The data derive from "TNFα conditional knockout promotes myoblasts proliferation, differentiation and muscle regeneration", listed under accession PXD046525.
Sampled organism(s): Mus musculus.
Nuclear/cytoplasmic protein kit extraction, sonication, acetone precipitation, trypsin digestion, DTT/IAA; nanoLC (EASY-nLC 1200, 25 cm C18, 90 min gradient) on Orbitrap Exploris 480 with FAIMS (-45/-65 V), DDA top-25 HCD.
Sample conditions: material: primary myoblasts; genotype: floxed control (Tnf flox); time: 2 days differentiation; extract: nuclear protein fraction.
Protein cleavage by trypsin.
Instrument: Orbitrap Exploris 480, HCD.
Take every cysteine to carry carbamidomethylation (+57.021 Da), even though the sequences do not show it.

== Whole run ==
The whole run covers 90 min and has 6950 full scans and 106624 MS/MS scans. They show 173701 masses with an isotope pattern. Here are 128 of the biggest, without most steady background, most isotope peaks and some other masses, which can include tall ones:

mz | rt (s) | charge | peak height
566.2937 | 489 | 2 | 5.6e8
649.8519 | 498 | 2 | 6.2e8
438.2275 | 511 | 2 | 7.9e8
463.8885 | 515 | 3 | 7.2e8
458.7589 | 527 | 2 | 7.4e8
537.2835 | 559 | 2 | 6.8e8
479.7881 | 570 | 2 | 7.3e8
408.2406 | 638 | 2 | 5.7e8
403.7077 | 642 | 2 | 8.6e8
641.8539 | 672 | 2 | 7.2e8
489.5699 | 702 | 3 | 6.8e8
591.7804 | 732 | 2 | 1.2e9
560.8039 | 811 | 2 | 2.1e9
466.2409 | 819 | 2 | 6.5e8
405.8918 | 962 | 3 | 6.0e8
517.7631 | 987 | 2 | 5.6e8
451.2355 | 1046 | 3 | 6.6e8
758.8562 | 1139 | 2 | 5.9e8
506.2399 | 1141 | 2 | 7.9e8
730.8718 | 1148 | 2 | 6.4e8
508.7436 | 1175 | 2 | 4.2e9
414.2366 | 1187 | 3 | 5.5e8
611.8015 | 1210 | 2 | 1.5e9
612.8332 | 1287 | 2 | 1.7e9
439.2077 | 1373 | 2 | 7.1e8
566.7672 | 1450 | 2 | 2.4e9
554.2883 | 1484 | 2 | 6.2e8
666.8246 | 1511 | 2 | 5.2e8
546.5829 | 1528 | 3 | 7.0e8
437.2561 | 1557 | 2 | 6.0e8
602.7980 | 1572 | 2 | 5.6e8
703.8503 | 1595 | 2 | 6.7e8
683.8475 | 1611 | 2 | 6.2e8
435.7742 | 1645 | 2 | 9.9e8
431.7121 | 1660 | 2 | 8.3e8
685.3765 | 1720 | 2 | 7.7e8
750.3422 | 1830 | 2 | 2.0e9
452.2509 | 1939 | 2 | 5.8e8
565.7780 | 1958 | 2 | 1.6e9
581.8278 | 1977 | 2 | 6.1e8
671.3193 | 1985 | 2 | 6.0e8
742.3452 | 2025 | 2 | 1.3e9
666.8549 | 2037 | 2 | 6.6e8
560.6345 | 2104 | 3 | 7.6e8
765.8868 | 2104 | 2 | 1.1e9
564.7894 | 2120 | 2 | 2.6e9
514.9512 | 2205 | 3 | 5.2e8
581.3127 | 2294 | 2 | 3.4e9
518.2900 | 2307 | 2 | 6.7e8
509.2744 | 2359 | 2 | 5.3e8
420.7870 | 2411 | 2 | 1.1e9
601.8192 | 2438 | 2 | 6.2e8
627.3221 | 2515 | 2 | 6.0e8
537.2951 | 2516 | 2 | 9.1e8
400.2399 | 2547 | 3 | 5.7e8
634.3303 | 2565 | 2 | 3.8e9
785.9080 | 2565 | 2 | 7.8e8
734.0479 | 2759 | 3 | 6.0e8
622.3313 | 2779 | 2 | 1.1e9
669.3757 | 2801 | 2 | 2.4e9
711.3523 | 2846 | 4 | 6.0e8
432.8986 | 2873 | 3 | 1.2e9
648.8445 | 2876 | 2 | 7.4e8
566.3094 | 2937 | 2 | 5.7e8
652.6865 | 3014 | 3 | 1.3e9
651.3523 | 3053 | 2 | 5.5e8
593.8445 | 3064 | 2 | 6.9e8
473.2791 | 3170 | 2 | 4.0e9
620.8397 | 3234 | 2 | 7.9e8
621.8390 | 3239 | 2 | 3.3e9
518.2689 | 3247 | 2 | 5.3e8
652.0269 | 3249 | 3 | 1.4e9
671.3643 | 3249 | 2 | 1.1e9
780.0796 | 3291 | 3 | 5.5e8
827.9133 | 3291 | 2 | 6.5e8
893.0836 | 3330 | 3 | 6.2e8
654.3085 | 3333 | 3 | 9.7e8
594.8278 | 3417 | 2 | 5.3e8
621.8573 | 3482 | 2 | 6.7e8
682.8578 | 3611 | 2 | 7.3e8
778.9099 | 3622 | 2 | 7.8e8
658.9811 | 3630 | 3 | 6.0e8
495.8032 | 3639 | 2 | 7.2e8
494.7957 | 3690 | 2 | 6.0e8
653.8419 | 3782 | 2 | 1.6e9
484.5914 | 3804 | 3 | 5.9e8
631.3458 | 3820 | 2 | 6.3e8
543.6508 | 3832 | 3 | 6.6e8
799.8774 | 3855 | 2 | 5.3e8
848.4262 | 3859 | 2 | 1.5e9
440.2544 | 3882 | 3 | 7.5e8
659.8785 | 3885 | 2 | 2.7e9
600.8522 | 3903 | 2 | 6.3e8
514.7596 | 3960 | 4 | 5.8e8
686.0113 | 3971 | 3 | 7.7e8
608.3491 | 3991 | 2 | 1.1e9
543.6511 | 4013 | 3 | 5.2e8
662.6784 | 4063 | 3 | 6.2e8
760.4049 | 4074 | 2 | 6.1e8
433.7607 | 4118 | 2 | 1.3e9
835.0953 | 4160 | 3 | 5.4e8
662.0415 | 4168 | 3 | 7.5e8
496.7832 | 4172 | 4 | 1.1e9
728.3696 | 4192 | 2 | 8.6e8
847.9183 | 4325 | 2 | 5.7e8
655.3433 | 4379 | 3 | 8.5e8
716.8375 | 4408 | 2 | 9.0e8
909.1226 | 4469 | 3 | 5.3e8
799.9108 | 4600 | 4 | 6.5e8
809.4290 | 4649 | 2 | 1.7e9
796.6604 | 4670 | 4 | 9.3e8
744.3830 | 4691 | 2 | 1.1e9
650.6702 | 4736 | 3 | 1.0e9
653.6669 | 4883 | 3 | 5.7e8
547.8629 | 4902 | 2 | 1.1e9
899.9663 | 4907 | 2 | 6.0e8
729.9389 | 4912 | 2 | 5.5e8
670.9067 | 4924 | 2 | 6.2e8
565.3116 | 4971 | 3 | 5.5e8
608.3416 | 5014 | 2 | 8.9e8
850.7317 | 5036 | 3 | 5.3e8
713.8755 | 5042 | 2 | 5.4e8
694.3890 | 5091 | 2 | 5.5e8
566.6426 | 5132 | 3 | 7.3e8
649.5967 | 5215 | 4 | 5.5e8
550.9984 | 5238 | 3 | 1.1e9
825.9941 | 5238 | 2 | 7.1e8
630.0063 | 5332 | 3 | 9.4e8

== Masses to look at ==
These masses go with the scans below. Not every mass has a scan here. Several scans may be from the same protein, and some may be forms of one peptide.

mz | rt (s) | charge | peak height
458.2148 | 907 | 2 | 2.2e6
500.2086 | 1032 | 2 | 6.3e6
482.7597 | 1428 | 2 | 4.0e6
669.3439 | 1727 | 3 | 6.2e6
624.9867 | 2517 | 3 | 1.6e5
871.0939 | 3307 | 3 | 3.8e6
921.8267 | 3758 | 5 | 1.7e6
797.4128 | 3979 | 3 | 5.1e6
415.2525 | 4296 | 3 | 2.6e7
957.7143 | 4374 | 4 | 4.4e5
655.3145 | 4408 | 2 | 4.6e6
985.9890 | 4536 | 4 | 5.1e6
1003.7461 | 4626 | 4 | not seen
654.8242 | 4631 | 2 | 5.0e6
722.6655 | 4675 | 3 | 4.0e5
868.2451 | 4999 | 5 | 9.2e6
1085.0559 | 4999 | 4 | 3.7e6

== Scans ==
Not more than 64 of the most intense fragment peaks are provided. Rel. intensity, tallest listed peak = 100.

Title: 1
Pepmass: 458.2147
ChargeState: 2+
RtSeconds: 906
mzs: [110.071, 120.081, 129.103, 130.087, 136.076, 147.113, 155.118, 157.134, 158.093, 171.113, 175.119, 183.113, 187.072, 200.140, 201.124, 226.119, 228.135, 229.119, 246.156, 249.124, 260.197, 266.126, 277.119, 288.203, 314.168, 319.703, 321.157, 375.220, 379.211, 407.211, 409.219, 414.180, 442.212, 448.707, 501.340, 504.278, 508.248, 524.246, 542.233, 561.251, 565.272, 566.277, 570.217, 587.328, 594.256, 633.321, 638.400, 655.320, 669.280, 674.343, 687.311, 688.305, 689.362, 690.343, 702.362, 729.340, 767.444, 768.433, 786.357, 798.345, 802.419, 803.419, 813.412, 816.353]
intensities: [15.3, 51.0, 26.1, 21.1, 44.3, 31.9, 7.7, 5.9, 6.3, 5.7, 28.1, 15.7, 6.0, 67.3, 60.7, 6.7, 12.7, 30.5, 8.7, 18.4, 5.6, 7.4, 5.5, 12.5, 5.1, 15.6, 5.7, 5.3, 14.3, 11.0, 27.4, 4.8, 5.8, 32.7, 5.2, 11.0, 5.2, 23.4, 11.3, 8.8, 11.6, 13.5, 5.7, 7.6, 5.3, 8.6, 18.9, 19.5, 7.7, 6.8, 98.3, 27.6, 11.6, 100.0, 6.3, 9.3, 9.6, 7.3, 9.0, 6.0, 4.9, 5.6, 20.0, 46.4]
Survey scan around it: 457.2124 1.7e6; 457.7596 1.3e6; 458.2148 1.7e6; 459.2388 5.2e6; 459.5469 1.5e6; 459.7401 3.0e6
Matched peaks: {"175.119": "y1", "409.219": "y3", "524.246": "y4", "687.311": "y5", "816.353": "y6", "229.119": "b2", "158.093": "y1-NH3", "321.157": "y2-NH3", "798.345": "y6-H2O", "201.124": "a2", "136.076": "Y immonium"}
Plausible peptides:
  VEYDAYR - secure
Apparently also in the isolation window: FEHQLIK [z=2] - y1 147.113, y2 260.197, b2 277.119, b3 414.180, y4 501.340, b4 542.233, y5 638.400, b5 655.320, y6 767.444

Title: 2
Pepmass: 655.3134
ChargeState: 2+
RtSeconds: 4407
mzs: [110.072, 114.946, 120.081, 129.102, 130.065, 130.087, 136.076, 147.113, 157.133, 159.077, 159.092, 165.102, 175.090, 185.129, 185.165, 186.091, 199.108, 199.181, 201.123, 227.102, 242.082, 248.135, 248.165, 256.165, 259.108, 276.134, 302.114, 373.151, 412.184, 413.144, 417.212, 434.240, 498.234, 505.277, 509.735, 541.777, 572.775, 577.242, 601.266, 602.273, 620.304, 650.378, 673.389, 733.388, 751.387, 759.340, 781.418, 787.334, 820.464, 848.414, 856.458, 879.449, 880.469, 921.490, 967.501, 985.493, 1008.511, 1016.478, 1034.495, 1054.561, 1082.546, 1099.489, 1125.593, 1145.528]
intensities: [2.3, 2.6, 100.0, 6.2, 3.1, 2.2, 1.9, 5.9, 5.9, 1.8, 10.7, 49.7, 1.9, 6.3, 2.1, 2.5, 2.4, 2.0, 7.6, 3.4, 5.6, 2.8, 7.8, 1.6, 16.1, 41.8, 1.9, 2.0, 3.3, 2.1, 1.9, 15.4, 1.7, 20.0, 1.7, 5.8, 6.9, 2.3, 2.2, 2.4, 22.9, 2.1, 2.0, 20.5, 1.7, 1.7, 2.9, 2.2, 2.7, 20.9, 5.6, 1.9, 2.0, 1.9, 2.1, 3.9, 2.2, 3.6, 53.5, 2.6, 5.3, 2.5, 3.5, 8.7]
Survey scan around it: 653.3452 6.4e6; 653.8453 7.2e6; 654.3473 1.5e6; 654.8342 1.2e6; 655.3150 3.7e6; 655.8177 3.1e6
Matched peaks: {"147.113": "y1", "434.240": "y3", "505.277": "y4", "620.304": "y5", "733.388": "y6", "848.414": "y7", "1034.495": "y8", "276.134": "b2", "577.242": "b4", "129.102": "y1-H2O", "130.087": "y1-NH3", "417.212": "y3-NH3", "1016.478": "y8-H2O", "1145.528": "y9-NH3", "572.775": "y9-H2O(2+)", "259.108": "b2-NH3", "787.334": "b6-H2O", "302.114": "int WD", "373.151": "int N(+0.98)AW", "120.081": "F immonium", "159.092": "W immonium"}
Plausible peptides:
  FQWDLN(+0.98)AWTK - secure

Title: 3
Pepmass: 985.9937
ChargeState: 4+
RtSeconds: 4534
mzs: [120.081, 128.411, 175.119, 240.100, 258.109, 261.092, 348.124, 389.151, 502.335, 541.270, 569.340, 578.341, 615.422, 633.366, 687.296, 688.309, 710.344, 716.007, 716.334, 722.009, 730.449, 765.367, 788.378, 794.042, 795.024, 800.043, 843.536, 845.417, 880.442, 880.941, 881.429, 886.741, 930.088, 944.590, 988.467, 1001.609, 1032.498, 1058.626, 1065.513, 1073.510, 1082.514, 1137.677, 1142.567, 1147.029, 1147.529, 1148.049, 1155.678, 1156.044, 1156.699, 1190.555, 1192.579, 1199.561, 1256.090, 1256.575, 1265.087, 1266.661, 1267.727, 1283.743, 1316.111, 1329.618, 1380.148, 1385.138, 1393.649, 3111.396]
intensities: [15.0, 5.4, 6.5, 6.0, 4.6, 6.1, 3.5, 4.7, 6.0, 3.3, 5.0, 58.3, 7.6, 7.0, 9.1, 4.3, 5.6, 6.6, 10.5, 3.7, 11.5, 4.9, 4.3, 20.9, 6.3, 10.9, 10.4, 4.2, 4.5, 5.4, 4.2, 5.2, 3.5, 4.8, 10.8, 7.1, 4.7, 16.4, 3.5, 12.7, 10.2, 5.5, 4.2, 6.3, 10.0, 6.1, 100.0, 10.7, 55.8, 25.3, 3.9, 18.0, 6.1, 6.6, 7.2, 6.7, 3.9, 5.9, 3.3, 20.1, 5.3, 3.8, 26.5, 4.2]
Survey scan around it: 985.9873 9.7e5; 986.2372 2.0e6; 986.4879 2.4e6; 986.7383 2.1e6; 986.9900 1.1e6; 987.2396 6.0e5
Matched peaks: {"175.119": "y1", "502.335": "y4", "615.422": "y5", "730.449": "y6", "843.536": "y7", "944.590": "y8", "1001.609": "y9", "1058.626": "y10", "1155.678": "y11", "578.341": "y11(2+)", "1283.743": "y12", "687.296": "b5", "788.378": "b12(2+)", "880.442": "b14(2+)", "988.467": "b16(2+)", "1082.514": "b18(2+)", "722.009": "b18(3+)", "1156.044": "b19(2+)", "1199.561": "b20(2+)", "800.043": "b20(3+)", "1265.087": "b21(2+)", "1329.618": "b22(2+)", "886.741": "b22(3+)", "1393.649": "b23(2+)", "1137.677": "y11-H2O", "569.340": "y11-H2O(2+)", "633.366": "y12-H2O(2+)", "880.941": "y16-NH3(2+)", "1032.498": "y19-NH3(2+)", "1073.510": "b18-H2O(2+)", "1147.029": "b19-H2O(2+)", "1147.529": "b19-NH3(2+)", "1190.555": "b20-H2O(2+)", "1256.090": "b21-H2O(2+)", "1256.575": "b21-NH3(2+)", "1385.138": "b23-NH3(2+)", "240.100": "int EQ-H2O", "258.109": "int EQ", "261.092": "int ME", "348.124": "int SME", "389.151": "int MEQ", "120.081": "F immonium"}
Plausible peptides:
  LFCHEPCRPLHQLATDSTFSMEQPGGTLDLTLIR - probable

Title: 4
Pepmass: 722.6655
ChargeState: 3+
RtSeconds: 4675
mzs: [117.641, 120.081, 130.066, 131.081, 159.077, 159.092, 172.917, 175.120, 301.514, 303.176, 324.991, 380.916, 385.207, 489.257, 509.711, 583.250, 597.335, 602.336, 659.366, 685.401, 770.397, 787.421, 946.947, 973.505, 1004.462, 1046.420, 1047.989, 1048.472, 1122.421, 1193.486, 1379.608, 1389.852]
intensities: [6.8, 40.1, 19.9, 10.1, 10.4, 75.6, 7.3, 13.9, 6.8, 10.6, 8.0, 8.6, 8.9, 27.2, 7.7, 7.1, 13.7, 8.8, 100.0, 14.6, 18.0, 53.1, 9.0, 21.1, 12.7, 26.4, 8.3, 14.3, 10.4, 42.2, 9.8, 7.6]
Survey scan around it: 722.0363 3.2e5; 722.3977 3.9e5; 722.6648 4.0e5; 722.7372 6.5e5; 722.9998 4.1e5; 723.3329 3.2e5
Matched peaks: {"175.120": "y1", "303.176": "y2", "489.257": "y3", "602.336": "y4", "659.366": "y5", "787.421": "y6", "973.505": "y7", "946.947": "y15(2+)", "1004.462": "y16(2+)", "1047.989": "y17(2+)", "159.077": "b2", "1046.420": "b10", "1193.486": "b11", "770.397": "y6-NH3", "131.081": "a2", "120.081": "F immonium", "159.092": "W immonium"}
Plausible peptides:
  ASDSNTHEGFFWQGLWQR - secure

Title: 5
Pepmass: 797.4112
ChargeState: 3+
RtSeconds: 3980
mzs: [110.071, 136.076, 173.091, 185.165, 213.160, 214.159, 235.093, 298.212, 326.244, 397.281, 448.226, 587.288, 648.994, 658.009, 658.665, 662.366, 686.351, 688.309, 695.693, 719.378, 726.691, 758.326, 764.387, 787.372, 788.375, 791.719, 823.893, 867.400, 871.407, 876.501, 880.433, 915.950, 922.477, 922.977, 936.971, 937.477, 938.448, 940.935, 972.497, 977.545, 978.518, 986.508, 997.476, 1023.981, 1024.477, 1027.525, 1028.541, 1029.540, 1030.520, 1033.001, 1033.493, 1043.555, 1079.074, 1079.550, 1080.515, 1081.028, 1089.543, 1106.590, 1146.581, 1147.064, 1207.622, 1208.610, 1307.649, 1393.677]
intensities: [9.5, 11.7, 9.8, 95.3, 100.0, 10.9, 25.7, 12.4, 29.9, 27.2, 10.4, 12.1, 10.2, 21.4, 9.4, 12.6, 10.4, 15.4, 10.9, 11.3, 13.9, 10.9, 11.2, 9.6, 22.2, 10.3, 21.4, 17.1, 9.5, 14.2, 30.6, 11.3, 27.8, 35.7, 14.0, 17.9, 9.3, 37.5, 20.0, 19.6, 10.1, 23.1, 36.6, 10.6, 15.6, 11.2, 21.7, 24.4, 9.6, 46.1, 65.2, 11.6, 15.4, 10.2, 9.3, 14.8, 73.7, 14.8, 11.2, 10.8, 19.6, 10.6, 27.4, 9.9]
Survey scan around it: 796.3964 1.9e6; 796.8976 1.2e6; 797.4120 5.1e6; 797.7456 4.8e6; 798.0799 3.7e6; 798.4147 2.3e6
Matched peaks: {"235.093": "y2", "1307.649": "y11", "867.400": "y14(2+)", "940.935": "y15(2+)", "997.476": "y16(2+)", "1033.001": "y17(2+)", "1089.543": "y18(2+)", "726.691": "y18(3+)", "764.387": "y19(3+)", "213.160": "b2", "326.244": "b3", "397.281": "b4", "922.477": "b15(2+)", "986.508": "b16(2+)", "1023.981": "y17-H2O(2+)", "1024.477": "y17-NH3(2+)", "1081.028": "y18-NH3(2+)", "185.165": "a2", "173.091": "int AT", "298.212": "int LLA", "110.071": "H immonium", "922.977": "b15(2+) 13C"}
Plausible peptides:
  VLLALFCHEPCRPLHQLATD - secure

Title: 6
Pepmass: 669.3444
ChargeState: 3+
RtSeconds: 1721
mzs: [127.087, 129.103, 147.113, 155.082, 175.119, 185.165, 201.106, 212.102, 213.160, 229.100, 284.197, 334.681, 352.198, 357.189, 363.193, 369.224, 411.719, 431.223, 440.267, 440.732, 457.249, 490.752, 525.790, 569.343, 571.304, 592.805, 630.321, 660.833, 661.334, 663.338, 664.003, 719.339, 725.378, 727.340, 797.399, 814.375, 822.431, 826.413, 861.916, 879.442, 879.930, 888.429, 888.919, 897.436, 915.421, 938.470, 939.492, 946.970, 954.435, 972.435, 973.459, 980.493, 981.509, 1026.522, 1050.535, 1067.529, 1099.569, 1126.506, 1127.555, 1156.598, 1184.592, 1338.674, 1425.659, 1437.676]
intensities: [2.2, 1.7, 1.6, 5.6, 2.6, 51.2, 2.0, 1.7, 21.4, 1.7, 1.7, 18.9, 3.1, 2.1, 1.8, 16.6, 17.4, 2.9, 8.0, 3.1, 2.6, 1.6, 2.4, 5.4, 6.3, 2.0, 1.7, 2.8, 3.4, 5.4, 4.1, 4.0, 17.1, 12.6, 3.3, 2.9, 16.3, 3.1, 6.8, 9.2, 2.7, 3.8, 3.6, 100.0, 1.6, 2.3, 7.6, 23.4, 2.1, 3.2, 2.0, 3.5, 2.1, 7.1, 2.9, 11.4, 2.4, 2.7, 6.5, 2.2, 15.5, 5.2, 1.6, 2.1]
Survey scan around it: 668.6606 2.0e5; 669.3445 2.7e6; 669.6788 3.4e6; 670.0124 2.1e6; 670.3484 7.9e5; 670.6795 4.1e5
Matched peaks: {"175.119": "y1", "369.224": "y3", "440.267": "y4", "571.304": "y5", "334.681": "y6(2+)", "725.378": "y7", "363.193": "y7(2+)", "822.431": "y8", "411.719": "y8(2+)", "879.442": "y9", "980.493": "y10", "490.752": "y10(2+)", "1067.529": "y11", "1437.676": "y15", "719.339": "y15(2+)", "797.399": "y16(2+)", "861.916": "y17(2+)", "897.436": "y18(2+)", "946.970": "y19(2+)", "213.160": "b2", "284.197": "b3", "569.343": "b5", "939.492": "b9", "1026.522": "b10", "1127.555": "b11", "1184.592": "b12", "592.805": "b12(2+)", "1338.674": "b14", "352.198": "y3-NH3", "888.429": "y18-H2O(2+)", "888.919": "y18-NH3(2+)", "660.833": "b14-H2O(2+)", "185.165": "a2", "1099.569": "a11", "1156.598": "a12", "663.338": "p-H2O(3+)", "127.087": "int PG-CO", "155.082": "int PG", "201.106": "int PM-CO", "212.102": "int GPG", "229.100": "int PM", "357.189": "int AER", "661.334": "b14-H2O(2+) 13C"}
Plausible peptides:
  IVAERPGTN(+0.98)STGPGPMAPPR - probable

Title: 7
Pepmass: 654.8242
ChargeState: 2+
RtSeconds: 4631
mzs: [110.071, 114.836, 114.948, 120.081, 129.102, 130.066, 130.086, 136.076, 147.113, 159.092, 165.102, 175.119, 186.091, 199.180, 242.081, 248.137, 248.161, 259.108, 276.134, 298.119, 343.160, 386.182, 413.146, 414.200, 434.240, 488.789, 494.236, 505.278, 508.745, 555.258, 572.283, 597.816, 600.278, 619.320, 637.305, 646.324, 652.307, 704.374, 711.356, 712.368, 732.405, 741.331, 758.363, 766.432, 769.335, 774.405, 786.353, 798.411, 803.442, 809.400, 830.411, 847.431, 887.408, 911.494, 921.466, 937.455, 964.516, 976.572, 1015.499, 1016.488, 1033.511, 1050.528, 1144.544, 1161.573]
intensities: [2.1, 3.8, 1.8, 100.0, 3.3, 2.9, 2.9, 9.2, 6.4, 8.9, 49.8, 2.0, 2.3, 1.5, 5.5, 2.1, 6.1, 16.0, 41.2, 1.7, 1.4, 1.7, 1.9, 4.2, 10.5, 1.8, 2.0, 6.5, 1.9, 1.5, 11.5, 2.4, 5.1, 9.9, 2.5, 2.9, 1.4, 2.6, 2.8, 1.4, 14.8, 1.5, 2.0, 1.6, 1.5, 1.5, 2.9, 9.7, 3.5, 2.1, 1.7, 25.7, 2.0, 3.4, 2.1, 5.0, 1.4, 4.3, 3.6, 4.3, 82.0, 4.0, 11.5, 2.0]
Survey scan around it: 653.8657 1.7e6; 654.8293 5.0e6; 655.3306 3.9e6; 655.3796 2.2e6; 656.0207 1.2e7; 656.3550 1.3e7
Relative to scan 2, this peptide measures about 0.98 Da lighter. Shared peaks include that scan's b2, y1, y3 and y4. Moved by the same mass: that scan's y5 to 619.320, y6 to 732.405, y7 to 847.431, y8 to 1033.511.
Matched peaks: {"147.113": "y1", "248.161": "y2", "434.240": "y3", "505.278": "y4", "619.320": "y5", "732.405": "y6", "847.431": "y7", "1033.511": "y8", "1161.573": "y9", "276.134": "b2", "129.102": "y1-H2O", "130.086": "y1-NH3", "830.411": "y7-NH3", "1015.499": "y8-H2O", "1016.488": "y8-NH3", "508.745": "y8-NH3(2+)", "572.283": "y9-H2O(2+)", "259.108": "b2-NH3", "786.353": "b6-H2O", "248.137": "a2", "343.160": "int DLN", "414.200": "int DLNA", "120.081": "F immonium", "159.092": "W immonium"}
Plausible peptides:
  FQWDLNAWTK - secure
Apparently also in the isolation window: TFHIFYQLLSGAGEHLK [z=3] - b3 386.182, y8 798.411, b6 809.400, y9 911.494, b7 937.455

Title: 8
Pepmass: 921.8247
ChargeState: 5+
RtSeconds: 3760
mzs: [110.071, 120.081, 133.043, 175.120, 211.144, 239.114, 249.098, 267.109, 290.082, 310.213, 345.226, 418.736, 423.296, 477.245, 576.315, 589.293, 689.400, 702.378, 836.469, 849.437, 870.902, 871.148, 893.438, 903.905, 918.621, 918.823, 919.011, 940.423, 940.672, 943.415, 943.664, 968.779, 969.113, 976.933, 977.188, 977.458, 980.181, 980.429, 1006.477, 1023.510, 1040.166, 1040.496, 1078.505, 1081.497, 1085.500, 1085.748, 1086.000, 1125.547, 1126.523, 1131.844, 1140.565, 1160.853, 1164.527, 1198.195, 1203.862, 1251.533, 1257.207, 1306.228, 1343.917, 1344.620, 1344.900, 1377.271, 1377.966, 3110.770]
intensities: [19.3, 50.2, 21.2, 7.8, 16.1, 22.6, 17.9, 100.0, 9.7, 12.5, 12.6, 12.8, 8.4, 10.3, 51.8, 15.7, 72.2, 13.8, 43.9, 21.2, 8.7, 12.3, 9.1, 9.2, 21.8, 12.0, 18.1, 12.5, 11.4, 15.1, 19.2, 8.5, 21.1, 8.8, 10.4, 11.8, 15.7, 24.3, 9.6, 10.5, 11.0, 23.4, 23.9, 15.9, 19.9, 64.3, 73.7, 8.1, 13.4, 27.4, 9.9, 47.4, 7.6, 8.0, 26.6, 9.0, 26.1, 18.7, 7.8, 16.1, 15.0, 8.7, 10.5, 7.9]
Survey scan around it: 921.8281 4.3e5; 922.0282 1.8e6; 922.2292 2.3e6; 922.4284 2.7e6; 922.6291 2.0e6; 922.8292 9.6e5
Matched peaks: {"175.120": "y1", "345.226": "y3", "589.293": "y5", "702.378": "y6", "849.437": "y7", "1140.565": "y9", "893.438": "y14(2+)", "968.779": "y23(3+)", "1006.477": "y24(3+)", "1040.166": "y25(3+)", "1078.505": "y26(3+)", "1131.844": "y27(3+)", "1160.853": "y28(3+)", "1203.862": "y29(3+)", "1257.207": "y30(3+)", "1306.228": "y31(3+)", "1343.917": "y32(3+)", "267.109": "b2", "477.245": "b4", "576.315": "b5", "689.400": "b6", "836.469": "b7", "418.736": "b7(2+)", "1125.547": "b9", "977.458": "y16-NH3(2+)", "249.098": "b2-H2O", "239.114": "a2", "211.144": "int PL", "290.082": "int CE", "310.213": "int PLV", "423.296": "int PLVL", "110.071": "H immonium", "120.081": "F immonium", "133.043": "C(cam) immonium", "969.113": "y23(3+) 13C", "1040.496": "y25(3+) 13C"}
Plausible peptides:
  HEPLVLFCESCDTLTCRDCQLNAHKDHQYQFLEDAVR - secure

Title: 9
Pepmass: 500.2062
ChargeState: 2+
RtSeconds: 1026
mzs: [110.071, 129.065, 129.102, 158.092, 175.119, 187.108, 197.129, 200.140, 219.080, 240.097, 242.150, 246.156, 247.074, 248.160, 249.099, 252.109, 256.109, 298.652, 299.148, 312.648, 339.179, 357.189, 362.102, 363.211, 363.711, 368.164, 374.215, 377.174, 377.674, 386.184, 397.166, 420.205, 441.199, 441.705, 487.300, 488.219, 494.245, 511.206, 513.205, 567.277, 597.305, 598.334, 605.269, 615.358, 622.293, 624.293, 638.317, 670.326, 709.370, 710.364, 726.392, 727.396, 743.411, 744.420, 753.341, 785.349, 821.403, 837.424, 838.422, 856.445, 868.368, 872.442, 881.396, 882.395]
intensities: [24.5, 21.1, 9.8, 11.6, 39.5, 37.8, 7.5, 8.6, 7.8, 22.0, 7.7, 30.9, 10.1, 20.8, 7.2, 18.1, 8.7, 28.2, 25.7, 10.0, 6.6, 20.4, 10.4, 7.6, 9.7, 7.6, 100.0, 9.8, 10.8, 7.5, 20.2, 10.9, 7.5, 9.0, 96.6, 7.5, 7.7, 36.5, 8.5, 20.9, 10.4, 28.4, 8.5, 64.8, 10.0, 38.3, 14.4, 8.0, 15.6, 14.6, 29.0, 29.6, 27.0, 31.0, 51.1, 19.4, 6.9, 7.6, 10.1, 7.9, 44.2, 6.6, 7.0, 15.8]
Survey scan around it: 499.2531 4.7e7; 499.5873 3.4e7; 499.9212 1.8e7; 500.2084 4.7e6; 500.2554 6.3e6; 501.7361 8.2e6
Matched peaks: {"248.160": "y2", "420.205": "y4", "567.277": "y5", "638.317": "y6", "753.341": "y7", "377.174": "y7(2+)", "868.368": "y8", "247.074": "b2", "362.102": "b3", "129.102": "y1-H2O", "219.080": "a2"}
Plausible peptides:
  MN(+0.98)DAFGDTK - probable

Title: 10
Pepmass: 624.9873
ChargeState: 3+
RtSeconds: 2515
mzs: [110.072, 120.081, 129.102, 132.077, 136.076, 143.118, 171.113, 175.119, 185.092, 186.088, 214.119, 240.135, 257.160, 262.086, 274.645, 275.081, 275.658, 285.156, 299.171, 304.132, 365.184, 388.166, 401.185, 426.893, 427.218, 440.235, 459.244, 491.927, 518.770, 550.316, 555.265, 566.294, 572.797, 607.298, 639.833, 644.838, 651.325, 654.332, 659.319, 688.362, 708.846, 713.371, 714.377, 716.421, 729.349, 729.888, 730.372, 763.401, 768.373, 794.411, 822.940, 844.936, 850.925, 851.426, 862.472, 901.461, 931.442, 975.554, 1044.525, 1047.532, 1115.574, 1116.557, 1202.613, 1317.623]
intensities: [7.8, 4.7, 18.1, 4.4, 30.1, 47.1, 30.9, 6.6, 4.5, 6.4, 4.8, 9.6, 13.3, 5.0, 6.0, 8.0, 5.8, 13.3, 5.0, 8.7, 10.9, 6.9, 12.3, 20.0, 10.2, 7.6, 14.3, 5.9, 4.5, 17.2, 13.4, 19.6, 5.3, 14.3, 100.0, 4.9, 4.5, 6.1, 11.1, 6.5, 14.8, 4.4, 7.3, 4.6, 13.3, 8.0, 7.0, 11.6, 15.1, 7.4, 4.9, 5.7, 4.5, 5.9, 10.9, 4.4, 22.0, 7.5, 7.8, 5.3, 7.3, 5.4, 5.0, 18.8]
Matched peaks: {"175.119": "y1", "651.325": "y5", "901.461": "y7", "644.838": "y10(2+)", "729.888": "y12(2+)", "794.411": "y13(2+)", "844.936": "y14(2+)", "185.092": "b2", "110.072": "H immonium", "120.081": "F immonium"}
Plausible peptides:
  (+42.01)-AATEAVHHIHLQNFSR - probable

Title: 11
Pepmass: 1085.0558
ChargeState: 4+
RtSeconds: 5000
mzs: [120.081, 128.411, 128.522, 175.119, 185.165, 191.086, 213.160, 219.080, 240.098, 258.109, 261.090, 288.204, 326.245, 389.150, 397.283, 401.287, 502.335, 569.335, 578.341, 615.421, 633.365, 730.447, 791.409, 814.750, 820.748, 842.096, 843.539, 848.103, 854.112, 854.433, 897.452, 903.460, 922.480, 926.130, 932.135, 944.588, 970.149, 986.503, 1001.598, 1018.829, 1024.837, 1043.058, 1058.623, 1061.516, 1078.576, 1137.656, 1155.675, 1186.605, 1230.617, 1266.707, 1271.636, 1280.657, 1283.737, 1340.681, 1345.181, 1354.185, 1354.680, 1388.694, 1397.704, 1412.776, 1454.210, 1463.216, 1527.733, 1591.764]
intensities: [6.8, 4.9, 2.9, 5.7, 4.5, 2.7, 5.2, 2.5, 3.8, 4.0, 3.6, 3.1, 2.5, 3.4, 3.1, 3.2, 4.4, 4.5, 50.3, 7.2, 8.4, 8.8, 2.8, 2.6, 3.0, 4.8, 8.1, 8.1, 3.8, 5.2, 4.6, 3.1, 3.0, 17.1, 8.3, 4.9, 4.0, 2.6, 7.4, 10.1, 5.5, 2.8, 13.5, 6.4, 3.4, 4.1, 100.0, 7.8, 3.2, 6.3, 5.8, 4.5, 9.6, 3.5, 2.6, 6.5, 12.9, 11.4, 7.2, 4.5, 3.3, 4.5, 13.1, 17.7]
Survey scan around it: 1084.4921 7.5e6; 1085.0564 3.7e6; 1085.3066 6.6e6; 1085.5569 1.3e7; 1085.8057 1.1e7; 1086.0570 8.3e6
Compared with scan 3, the neutral mass is about 396.25 Da heavier. Recurring here: that scan's y6, y7, y8, y9, y10, y11, y11(2+) and y12. Moved by the same mass, divided by the ion's charge: scan 3's b12(2+) to 986.503 (b16(2+) here), b14(2+) to 1078.576 (b18(2+) here), b16(2+) to 1186.605 (b20(2+) here), b18(2+) to 1280.657 (b22(2+) here), b19(2+) to 1354.185 (b23(2+) here).
Matched peaks: {"175.119": "y1", "288.204": "y2", "401.287": "y3", "502.335": "y4", "615.421": "y5", "730.447": "y6", "843.539": "y7", "944.588": "y8", "1001.598": "y9", "1058.623": "y10", "1155.675": "y11", "578.341": "y11(2+)", "1283.737": "y12", "1412.776": "y13", "213.160": "b2", "326.245": "b3", "397.283": "b4", "922.480": "b15(2+)", "986.503": "b16(2+)", "1043.058": "b17(2+)", "1078.576": "b18(2+)", "1186.605": "b20(2+)", "791.409": "b20(3+)", "1280.657": "b22(2+)", "1354.185": "b23(2+)", "1397.704": "b24(2+)", "932.135": "b24(3+)", "1463.216": "b25(2+)", "1527.733": "b26(2+)", "1018.829": "b26(3+)", "1591.764": "b27(2+)", "1061.516": "b27(3+)", "1137.656": "y11-H2O", "569.335": "y11-H2O(2+)", "1266.707": "y12-NH3", "633.365": "y12-H2O(2+)", "1271.636": "b22-H2O(2+)", "1345.181": "b23-H2O(2+)", "1388.694": "b24-H2O(2+)", "1454.210": "b25-H2O(2+)", "185.165": "a2", "191.086": "int SM-CO", "219.080": "int SM", "240.098": "int EQ-H2O", "258.109": "int EQ", "261.090": "int ME", "389.150": "int MEQ", "120.081": "F immonium", "1354.680": "b23(2+) 13C"}
Plausible peptides:
  VLLALFCHEPCRPLHQLATDSTFSMEQPGGTLDLTLIR - secure

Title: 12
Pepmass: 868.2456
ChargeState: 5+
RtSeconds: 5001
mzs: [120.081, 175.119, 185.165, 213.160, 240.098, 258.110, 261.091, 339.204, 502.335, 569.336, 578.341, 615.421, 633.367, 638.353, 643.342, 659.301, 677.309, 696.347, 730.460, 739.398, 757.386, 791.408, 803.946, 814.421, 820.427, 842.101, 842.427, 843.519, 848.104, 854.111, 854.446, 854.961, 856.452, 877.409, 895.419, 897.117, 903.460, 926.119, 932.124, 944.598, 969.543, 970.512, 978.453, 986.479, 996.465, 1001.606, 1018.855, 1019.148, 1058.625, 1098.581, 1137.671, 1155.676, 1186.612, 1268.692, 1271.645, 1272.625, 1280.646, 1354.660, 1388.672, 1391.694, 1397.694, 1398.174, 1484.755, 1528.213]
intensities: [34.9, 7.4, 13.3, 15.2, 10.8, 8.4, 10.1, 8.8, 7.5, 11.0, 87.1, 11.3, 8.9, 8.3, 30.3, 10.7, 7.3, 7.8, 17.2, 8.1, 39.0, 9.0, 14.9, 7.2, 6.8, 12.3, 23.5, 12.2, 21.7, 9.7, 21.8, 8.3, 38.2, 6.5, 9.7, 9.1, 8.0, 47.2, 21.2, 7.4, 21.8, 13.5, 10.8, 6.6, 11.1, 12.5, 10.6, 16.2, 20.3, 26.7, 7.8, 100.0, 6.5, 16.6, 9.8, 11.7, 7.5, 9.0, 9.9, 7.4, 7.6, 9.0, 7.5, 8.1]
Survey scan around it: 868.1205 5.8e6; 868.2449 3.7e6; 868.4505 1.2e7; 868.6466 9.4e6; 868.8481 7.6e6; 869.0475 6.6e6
Same neutral mass as scan 11, at another charge and at about the same time. Shared peaks include scan 11's b24(3+), y1, y4, y5, y9, y10, y11 and y11(2+).
Matched peaks: {"175.119": "y1", "502.335": "y4", "615.421": "y5", "1001.606": "y9", "1058.625": "y10", "1155.676": "y11", "578.341": "y11(2+)", "213.160": "b2", "1186.612": "b20(2+)", "791.408": "b20(3+)", "820.427": "b21(3+)", "1280.646": "b22(2+)", "854.111": "b22(3+)", "1397.694": "b24(2+)", "932.124": "b24(3+)", "1137.671": "y11-H2O", "569.336": "y11-H2O(2+)", "633.367": "y12-H2O(2+)", "1271.645": "b22-H2O(2+)", "185.165": "a2", "240.098": "int EQ-H2O", "258.110": "int EQ", "261.091": "int ME", "120.081": "F immonium", "854.446": "b22(3+) 13C"}
Plausible peptides:
  VLLALFCHEPCRPLHQLATDSTFSMEQPGGTLDLTLIR - probable

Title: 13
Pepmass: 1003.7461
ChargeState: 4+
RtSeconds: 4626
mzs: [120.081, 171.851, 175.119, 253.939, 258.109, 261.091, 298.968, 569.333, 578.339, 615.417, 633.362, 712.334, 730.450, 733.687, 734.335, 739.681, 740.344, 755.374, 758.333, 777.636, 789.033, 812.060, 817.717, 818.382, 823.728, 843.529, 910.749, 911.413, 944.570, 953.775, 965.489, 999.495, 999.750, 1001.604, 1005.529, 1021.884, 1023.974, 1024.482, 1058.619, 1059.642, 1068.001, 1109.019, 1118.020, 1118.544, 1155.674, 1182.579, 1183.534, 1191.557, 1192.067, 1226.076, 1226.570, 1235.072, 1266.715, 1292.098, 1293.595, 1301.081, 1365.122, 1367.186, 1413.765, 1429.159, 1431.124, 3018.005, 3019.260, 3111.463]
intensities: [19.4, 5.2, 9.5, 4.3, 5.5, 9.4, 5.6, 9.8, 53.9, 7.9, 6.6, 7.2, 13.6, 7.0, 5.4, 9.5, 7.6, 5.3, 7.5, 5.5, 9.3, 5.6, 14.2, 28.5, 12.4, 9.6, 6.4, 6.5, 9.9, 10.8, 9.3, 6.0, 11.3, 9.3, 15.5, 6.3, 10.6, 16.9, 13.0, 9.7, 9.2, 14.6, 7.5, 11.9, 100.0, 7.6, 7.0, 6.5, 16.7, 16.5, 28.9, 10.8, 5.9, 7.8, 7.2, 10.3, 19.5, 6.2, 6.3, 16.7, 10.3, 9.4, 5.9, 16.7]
Against scan 3, the neutral mass is about 71.01 Da heavier. Recurring here: scan 3's y5, y6, y7, y8, y9, y10, y11 and y11(2+). Moved by the same mass, divided by the ion's charge: that scan's b16(2+) to 1023.974 (b17(2+) here), b18(2+) to 1118.020 (b19(2+) here), b19(2+) to 1191.557 (b20(2+) here), b20(2+) to 1235.072 (b21(2+) here), b20(3+) to 823.728 (b21(3+) here).
Matched peaks: {"175.119": "y1", "615.417": "y5", "730.450": "y6", "843.529": "y7", "944.570": "y8", "1001.604": "y9", "1058.619": "y10", "1155.674": "y11", "578.339": "y11(2+)", "758.333": "b6", "1023.974": "b17(2+)", "1118.020": "b19(2+)", "1191.557": "b20(2+)", "1235.072": "b21(2+)", "823.728": "b21(3+)", "1365.122": "b23(2+)", "1429.159": "b24(2+)", "569.333": "y11-H2O(2+)", "1266.715": "y12-NH3", "633.362": "y12-H2O(2+)", "1118.544": "y21-NH3(2+)", "1109.019": "b19-H2O(2+)", "1226.076": "b21-H2O(2+)", "1226.570": "b21-NH3(2+)", "1292.098": "b22-NH3(2+)", "999.495": "p-NH3(4+)", "258.109": "int EQ", "261.091": "int ME", "120.081": "F immonium", "999.750": "p-NH3(4+) 13C", "1024.482": "b17(2+) 13C", "1192.067": "b20(2+) 13C"}
Plausible peptides:
  ALFCHEPCRPLHQLATDSTFSMEQPGGTLDLTLIR - probable

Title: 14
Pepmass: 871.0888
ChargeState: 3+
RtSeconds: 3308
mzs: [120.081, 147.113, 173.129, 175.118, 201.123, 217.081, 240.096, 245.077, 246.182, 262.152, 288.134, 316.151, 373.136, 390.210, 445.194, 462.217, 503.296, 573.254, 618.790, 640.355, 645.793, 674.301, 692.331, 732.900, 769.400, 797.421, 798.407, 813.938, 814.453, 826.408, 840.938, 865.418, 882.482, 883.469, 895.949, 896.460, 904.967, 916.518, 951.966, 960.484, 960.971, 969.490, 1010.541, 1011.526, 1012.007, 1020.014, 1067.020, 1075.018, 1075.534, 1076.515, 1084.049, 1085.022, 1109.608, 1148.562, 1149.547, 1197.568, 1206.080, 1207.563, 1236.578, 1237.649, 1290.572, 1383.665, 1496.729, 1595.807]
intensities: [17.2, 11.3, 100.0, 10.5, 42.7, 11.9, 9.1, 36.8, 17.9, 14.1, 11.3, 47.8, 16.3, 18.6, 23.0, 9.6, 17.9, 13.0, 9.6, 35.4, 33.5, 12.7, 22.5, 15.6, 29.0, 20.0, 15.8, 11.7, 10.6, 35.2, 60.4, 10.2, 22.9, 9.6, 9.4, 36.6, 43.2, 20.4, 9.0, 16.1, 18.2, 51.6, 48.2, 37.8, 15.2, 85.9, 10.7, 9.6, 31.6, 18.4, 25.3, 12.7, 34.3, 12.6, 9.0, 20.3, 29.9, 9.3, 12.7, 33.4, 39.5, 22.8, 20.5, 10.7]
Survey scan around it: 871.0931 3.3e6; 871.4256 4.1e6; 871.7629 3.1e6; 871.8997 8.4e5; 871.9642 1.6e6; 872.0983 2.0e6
Matched peaks: {"175.118": "y1", "262.152": "y2", "390.210": "y3", "503.296": "y4", "640.355": "y5", "769.400": "y6", "882.482": "y7", "1010.541": "y8", "1109.608": "y9", "732.900": "y12(2+)", "797.421": "y13(2+)", "840.938": "y14(2+)", "904.967": "y15(2+)", "969.490": "y16(2+)", "1020.014": "y17(2+)", "1084.049": "y18(2+)", "1148.562": "y19(2+)", "1206.080": "y20(2+)", "201.123": "b2", "316.151": "b3", "445.194": "b4", "573.254": "b5", "674.301": "b6", "896.460": "y15-NH3(2+)", "960.484": "y16-H2O(2+)", "960.971": "y16-NH3(2+)", "1075.534": "y18-NH3(2+)", "1197.568": "y20-NH3(2+)", "173.129": "a2", "865.418": "p-NH3(3+)", "217.081": "int SE", "245.077": "int DE", "373.136": "int DEQ"}
Plausible peptides:
  SLDEQTEQSENLQVQLEHLQSR - probable

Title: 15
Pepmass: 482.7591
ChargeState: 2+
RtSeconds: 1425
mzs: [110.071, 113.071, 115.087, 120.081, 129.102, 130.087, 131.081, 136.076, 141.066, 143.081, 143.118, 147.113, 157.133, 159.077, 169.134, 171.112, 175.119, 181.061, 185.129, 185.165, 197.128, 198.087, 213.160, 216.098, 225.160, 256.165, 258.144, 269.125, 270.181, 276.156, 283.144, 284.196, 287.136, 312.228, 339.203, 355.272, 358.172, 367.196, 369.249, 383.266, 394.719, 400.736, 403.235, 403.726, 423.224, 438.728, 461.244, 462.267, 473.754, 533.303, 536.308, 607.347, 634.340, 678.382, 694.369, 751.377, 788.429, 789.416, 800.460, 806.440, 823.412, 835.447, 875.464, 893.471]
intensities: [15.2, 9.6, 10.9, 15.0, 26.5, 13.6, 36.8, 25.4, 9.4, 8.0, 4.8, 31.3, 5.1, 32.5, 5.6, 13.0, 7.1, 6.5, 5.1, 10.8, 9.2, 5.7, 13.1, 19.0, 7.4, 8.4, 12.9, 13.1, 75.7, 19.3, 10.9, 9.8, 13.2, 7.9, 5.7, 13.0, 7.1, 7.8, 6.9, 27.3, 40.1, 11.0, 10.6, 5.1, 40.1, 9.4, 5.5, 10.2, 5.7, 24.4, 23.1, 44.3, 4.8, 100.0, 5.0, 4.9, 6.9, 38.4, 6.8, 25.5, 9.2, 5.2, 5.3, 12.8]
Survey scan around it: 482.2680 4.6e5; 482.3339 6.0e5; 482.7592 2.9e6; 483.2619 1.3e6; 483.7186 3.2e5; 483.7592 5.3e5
Matched peaks: {"147.113": "y1", "276.156": "y2", "423.224": "y3", "536.308": "y4", "607.347": "y5", "678.382": "y6", "806.440": "y7", "403.726": "y7(2+)", "893.471": "y8", "159.077": "b2", "287.136": "b3", "358.172": "b4", "129.102": "y1-H2O", "130.087": "y1-NH3", "258.144": "y2-H2O", "788.429": "y7-H2O", "789.416": "y7-NH3", "394.719": "y7-H2O(2+)", "875.464": "y8-H2O", "438.728": "y8-NH3(2+)", "141.066": "b2-H2O", "269.125": "b3-H2O", "131.081": "a2", "473.754": "p-H2O(2+)", "115.087": "int AA-CO", "143.081": "int AA", "157.133": "int AL-CO", "185.129": "int AL", "198.087": "int SQ-H2O", "216.098": "int SQ", "256.165": "int AAL", "403.235": "int AALF", "120.081": "F immonium"}
Plausible peptides:
  ASQAALFEK - secure

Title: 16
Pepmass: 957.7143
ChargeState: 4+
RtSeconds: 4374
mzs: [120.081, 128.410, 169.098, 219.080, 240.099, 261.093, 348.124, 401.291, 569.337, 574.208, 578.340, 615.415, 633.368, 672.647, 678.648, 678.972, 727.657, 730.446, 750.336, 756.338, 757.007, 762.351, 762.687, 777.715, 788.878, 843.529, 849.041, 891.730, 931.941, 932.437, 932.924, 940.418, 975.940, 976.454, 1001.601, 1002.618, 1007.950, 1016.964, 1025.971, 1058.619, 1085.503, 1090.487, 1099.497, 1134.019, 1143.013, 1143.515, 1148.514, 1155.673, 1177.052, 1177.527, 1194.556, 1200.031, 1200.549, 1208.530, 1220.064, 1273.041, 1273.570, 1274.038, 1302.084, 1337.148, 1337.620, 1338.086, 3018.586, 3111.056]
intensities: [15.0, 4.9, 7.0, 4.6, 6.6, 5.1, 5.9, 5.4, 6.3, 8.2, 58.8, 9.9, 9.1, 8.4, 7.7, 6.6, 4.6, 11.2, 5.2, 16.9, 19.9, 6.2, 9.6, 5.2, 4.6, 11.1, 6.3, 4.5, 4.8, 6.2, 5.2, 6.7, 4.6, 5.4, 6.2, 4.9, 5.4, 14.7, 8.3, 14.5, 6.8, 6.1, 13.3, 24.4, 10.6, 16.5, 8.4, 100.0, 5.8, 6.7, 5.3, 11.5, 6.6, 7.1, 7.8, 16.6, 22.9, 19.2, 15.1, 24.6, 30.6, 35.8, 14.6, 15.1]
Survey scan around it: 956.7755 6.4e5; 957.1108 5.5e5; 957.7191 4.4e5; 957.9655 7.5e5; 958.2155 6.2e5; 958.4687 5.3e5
Relative to scan 3, this peptide measures about 113.12 Da lighter. The peaks in common include that scan's y5, y6, y7, y9, y10, y11 and y11(2+). Moved by the same mass, divided by the ion's charge: that scan's b18(2+) to 1025.971 (b17(2+) here), b19(2+) to 1099.497 (b18(2+) here), b20(2+) to 1143.013 (b19(2+) here), b20(3+) to 762.351 (b19(3+) here), b21(2+) to 1208.530 (b20(2+) here).
Matched peaks: {"401.291": "y3", "615.415": "y5", "730.446": "y6", "843.529": "y7", "1001.601": "y9", "1058.619": "y10", "1155.673": "y11", "578.340": "y11(2+)", "574.208": "b4", "1025.971": "b17(2+)", "1099.497": "b18(2+)", "1143.013": "b19(2+)", "762.351": "b19(3+)", "1208.530": "b20(2+)", "849.041": "b21(3+)", "891.730": "b22(3+)", "569.337": "y11-H2O(2+)", "633.368": "y12-H2O(2+)", "1016.964": "b17-H2O(2+)", "1090.487": "b18-H2O(2+)", "1134.019": "b19-H2O(2+)", "1200.031": "b20-NH3(2+)", "219.080": "int SM", "348.124": "int SME", "120.081": "F immonium", "762.687": "b19(3+) 13C", "1143.515": "b19(2+) 13C"}
Plausible peptides:
  FCHEPCRPLHQLATDSTFSMEQPGGTLDLTLIR - probable

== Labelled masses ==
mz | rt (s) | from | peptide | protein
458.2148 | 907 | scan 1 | VEYDAYR | Arfip1
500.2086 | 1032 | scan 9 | MN(+0.98)DAFGDTK | Trim28
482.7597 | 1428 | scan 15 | ASQAALFEK | Ccdc102a
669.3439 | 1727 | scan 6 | IVAERPGTN(+0.98)STGPGPMAPPR | Trim28
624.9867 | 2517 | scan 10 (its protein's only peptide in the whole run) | (+42.01)-AATEAVHHIHLQNFSR | Zbtb45 (rests on one peptide)
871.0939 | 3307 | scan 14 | SLDEQTEQSENLQVQLEHLQSR | Ccdc102a
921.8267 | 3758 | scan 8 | HEPLVLFCESCDTLTCRDCQLNAHKDHQYQFLEDAVR | Trim28
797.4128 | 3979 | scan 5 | VLLALFCHEPCRPLHQLATD | Trim28
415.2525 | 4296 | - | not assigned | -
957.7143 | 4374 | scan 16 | FCHEPCRPLHQLATDSTFSMEQPGGTLDLTLIR | Trim28
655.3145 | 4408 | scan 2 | FQWDLN(+0.98)AWTK | Trim28
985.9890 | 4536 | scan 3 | LFCHEPCRPLHQLATDSTFSMEQPGGTLDLTLIR | Trim28
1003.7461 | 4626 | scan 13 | ALFCHEPCRPLHQLATDSTFSMEQPGGTLDLTLIR | Trim28
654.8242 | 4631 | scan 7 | FQWDLNAWTK | Trim28
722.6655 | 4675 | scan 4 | ASDSNTHEGFFWQGLWQR | Fbxo6
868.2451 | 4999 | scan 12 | VLLALFCHEPCRPLHQLATDSTFSMEQPGGTLDLTLIR | Trim28
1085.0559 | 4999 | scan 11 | VLLALFCHEPCRPLHQLATDSTFSMEQPGGTLDLTLIR | Trim28

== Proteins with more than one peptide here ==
- Scans 2, 3, 5, 6, 7, 8, 9, 11, 12, 13 and 16: 9 peptides of Transcription intermediary factor 1-beta (Trim28, Q62318). These scans cover residues 215-251, 392-401, 409-428, 707-744 and 796-804 of its 834 residues.
- Scans 14 and 15: 2 peptides of Coiled-coil domain-containing protein 102A (Ccdc102a, Q3TMW1). These scans cover residues 405-413 and 486-507 of its 549 residues.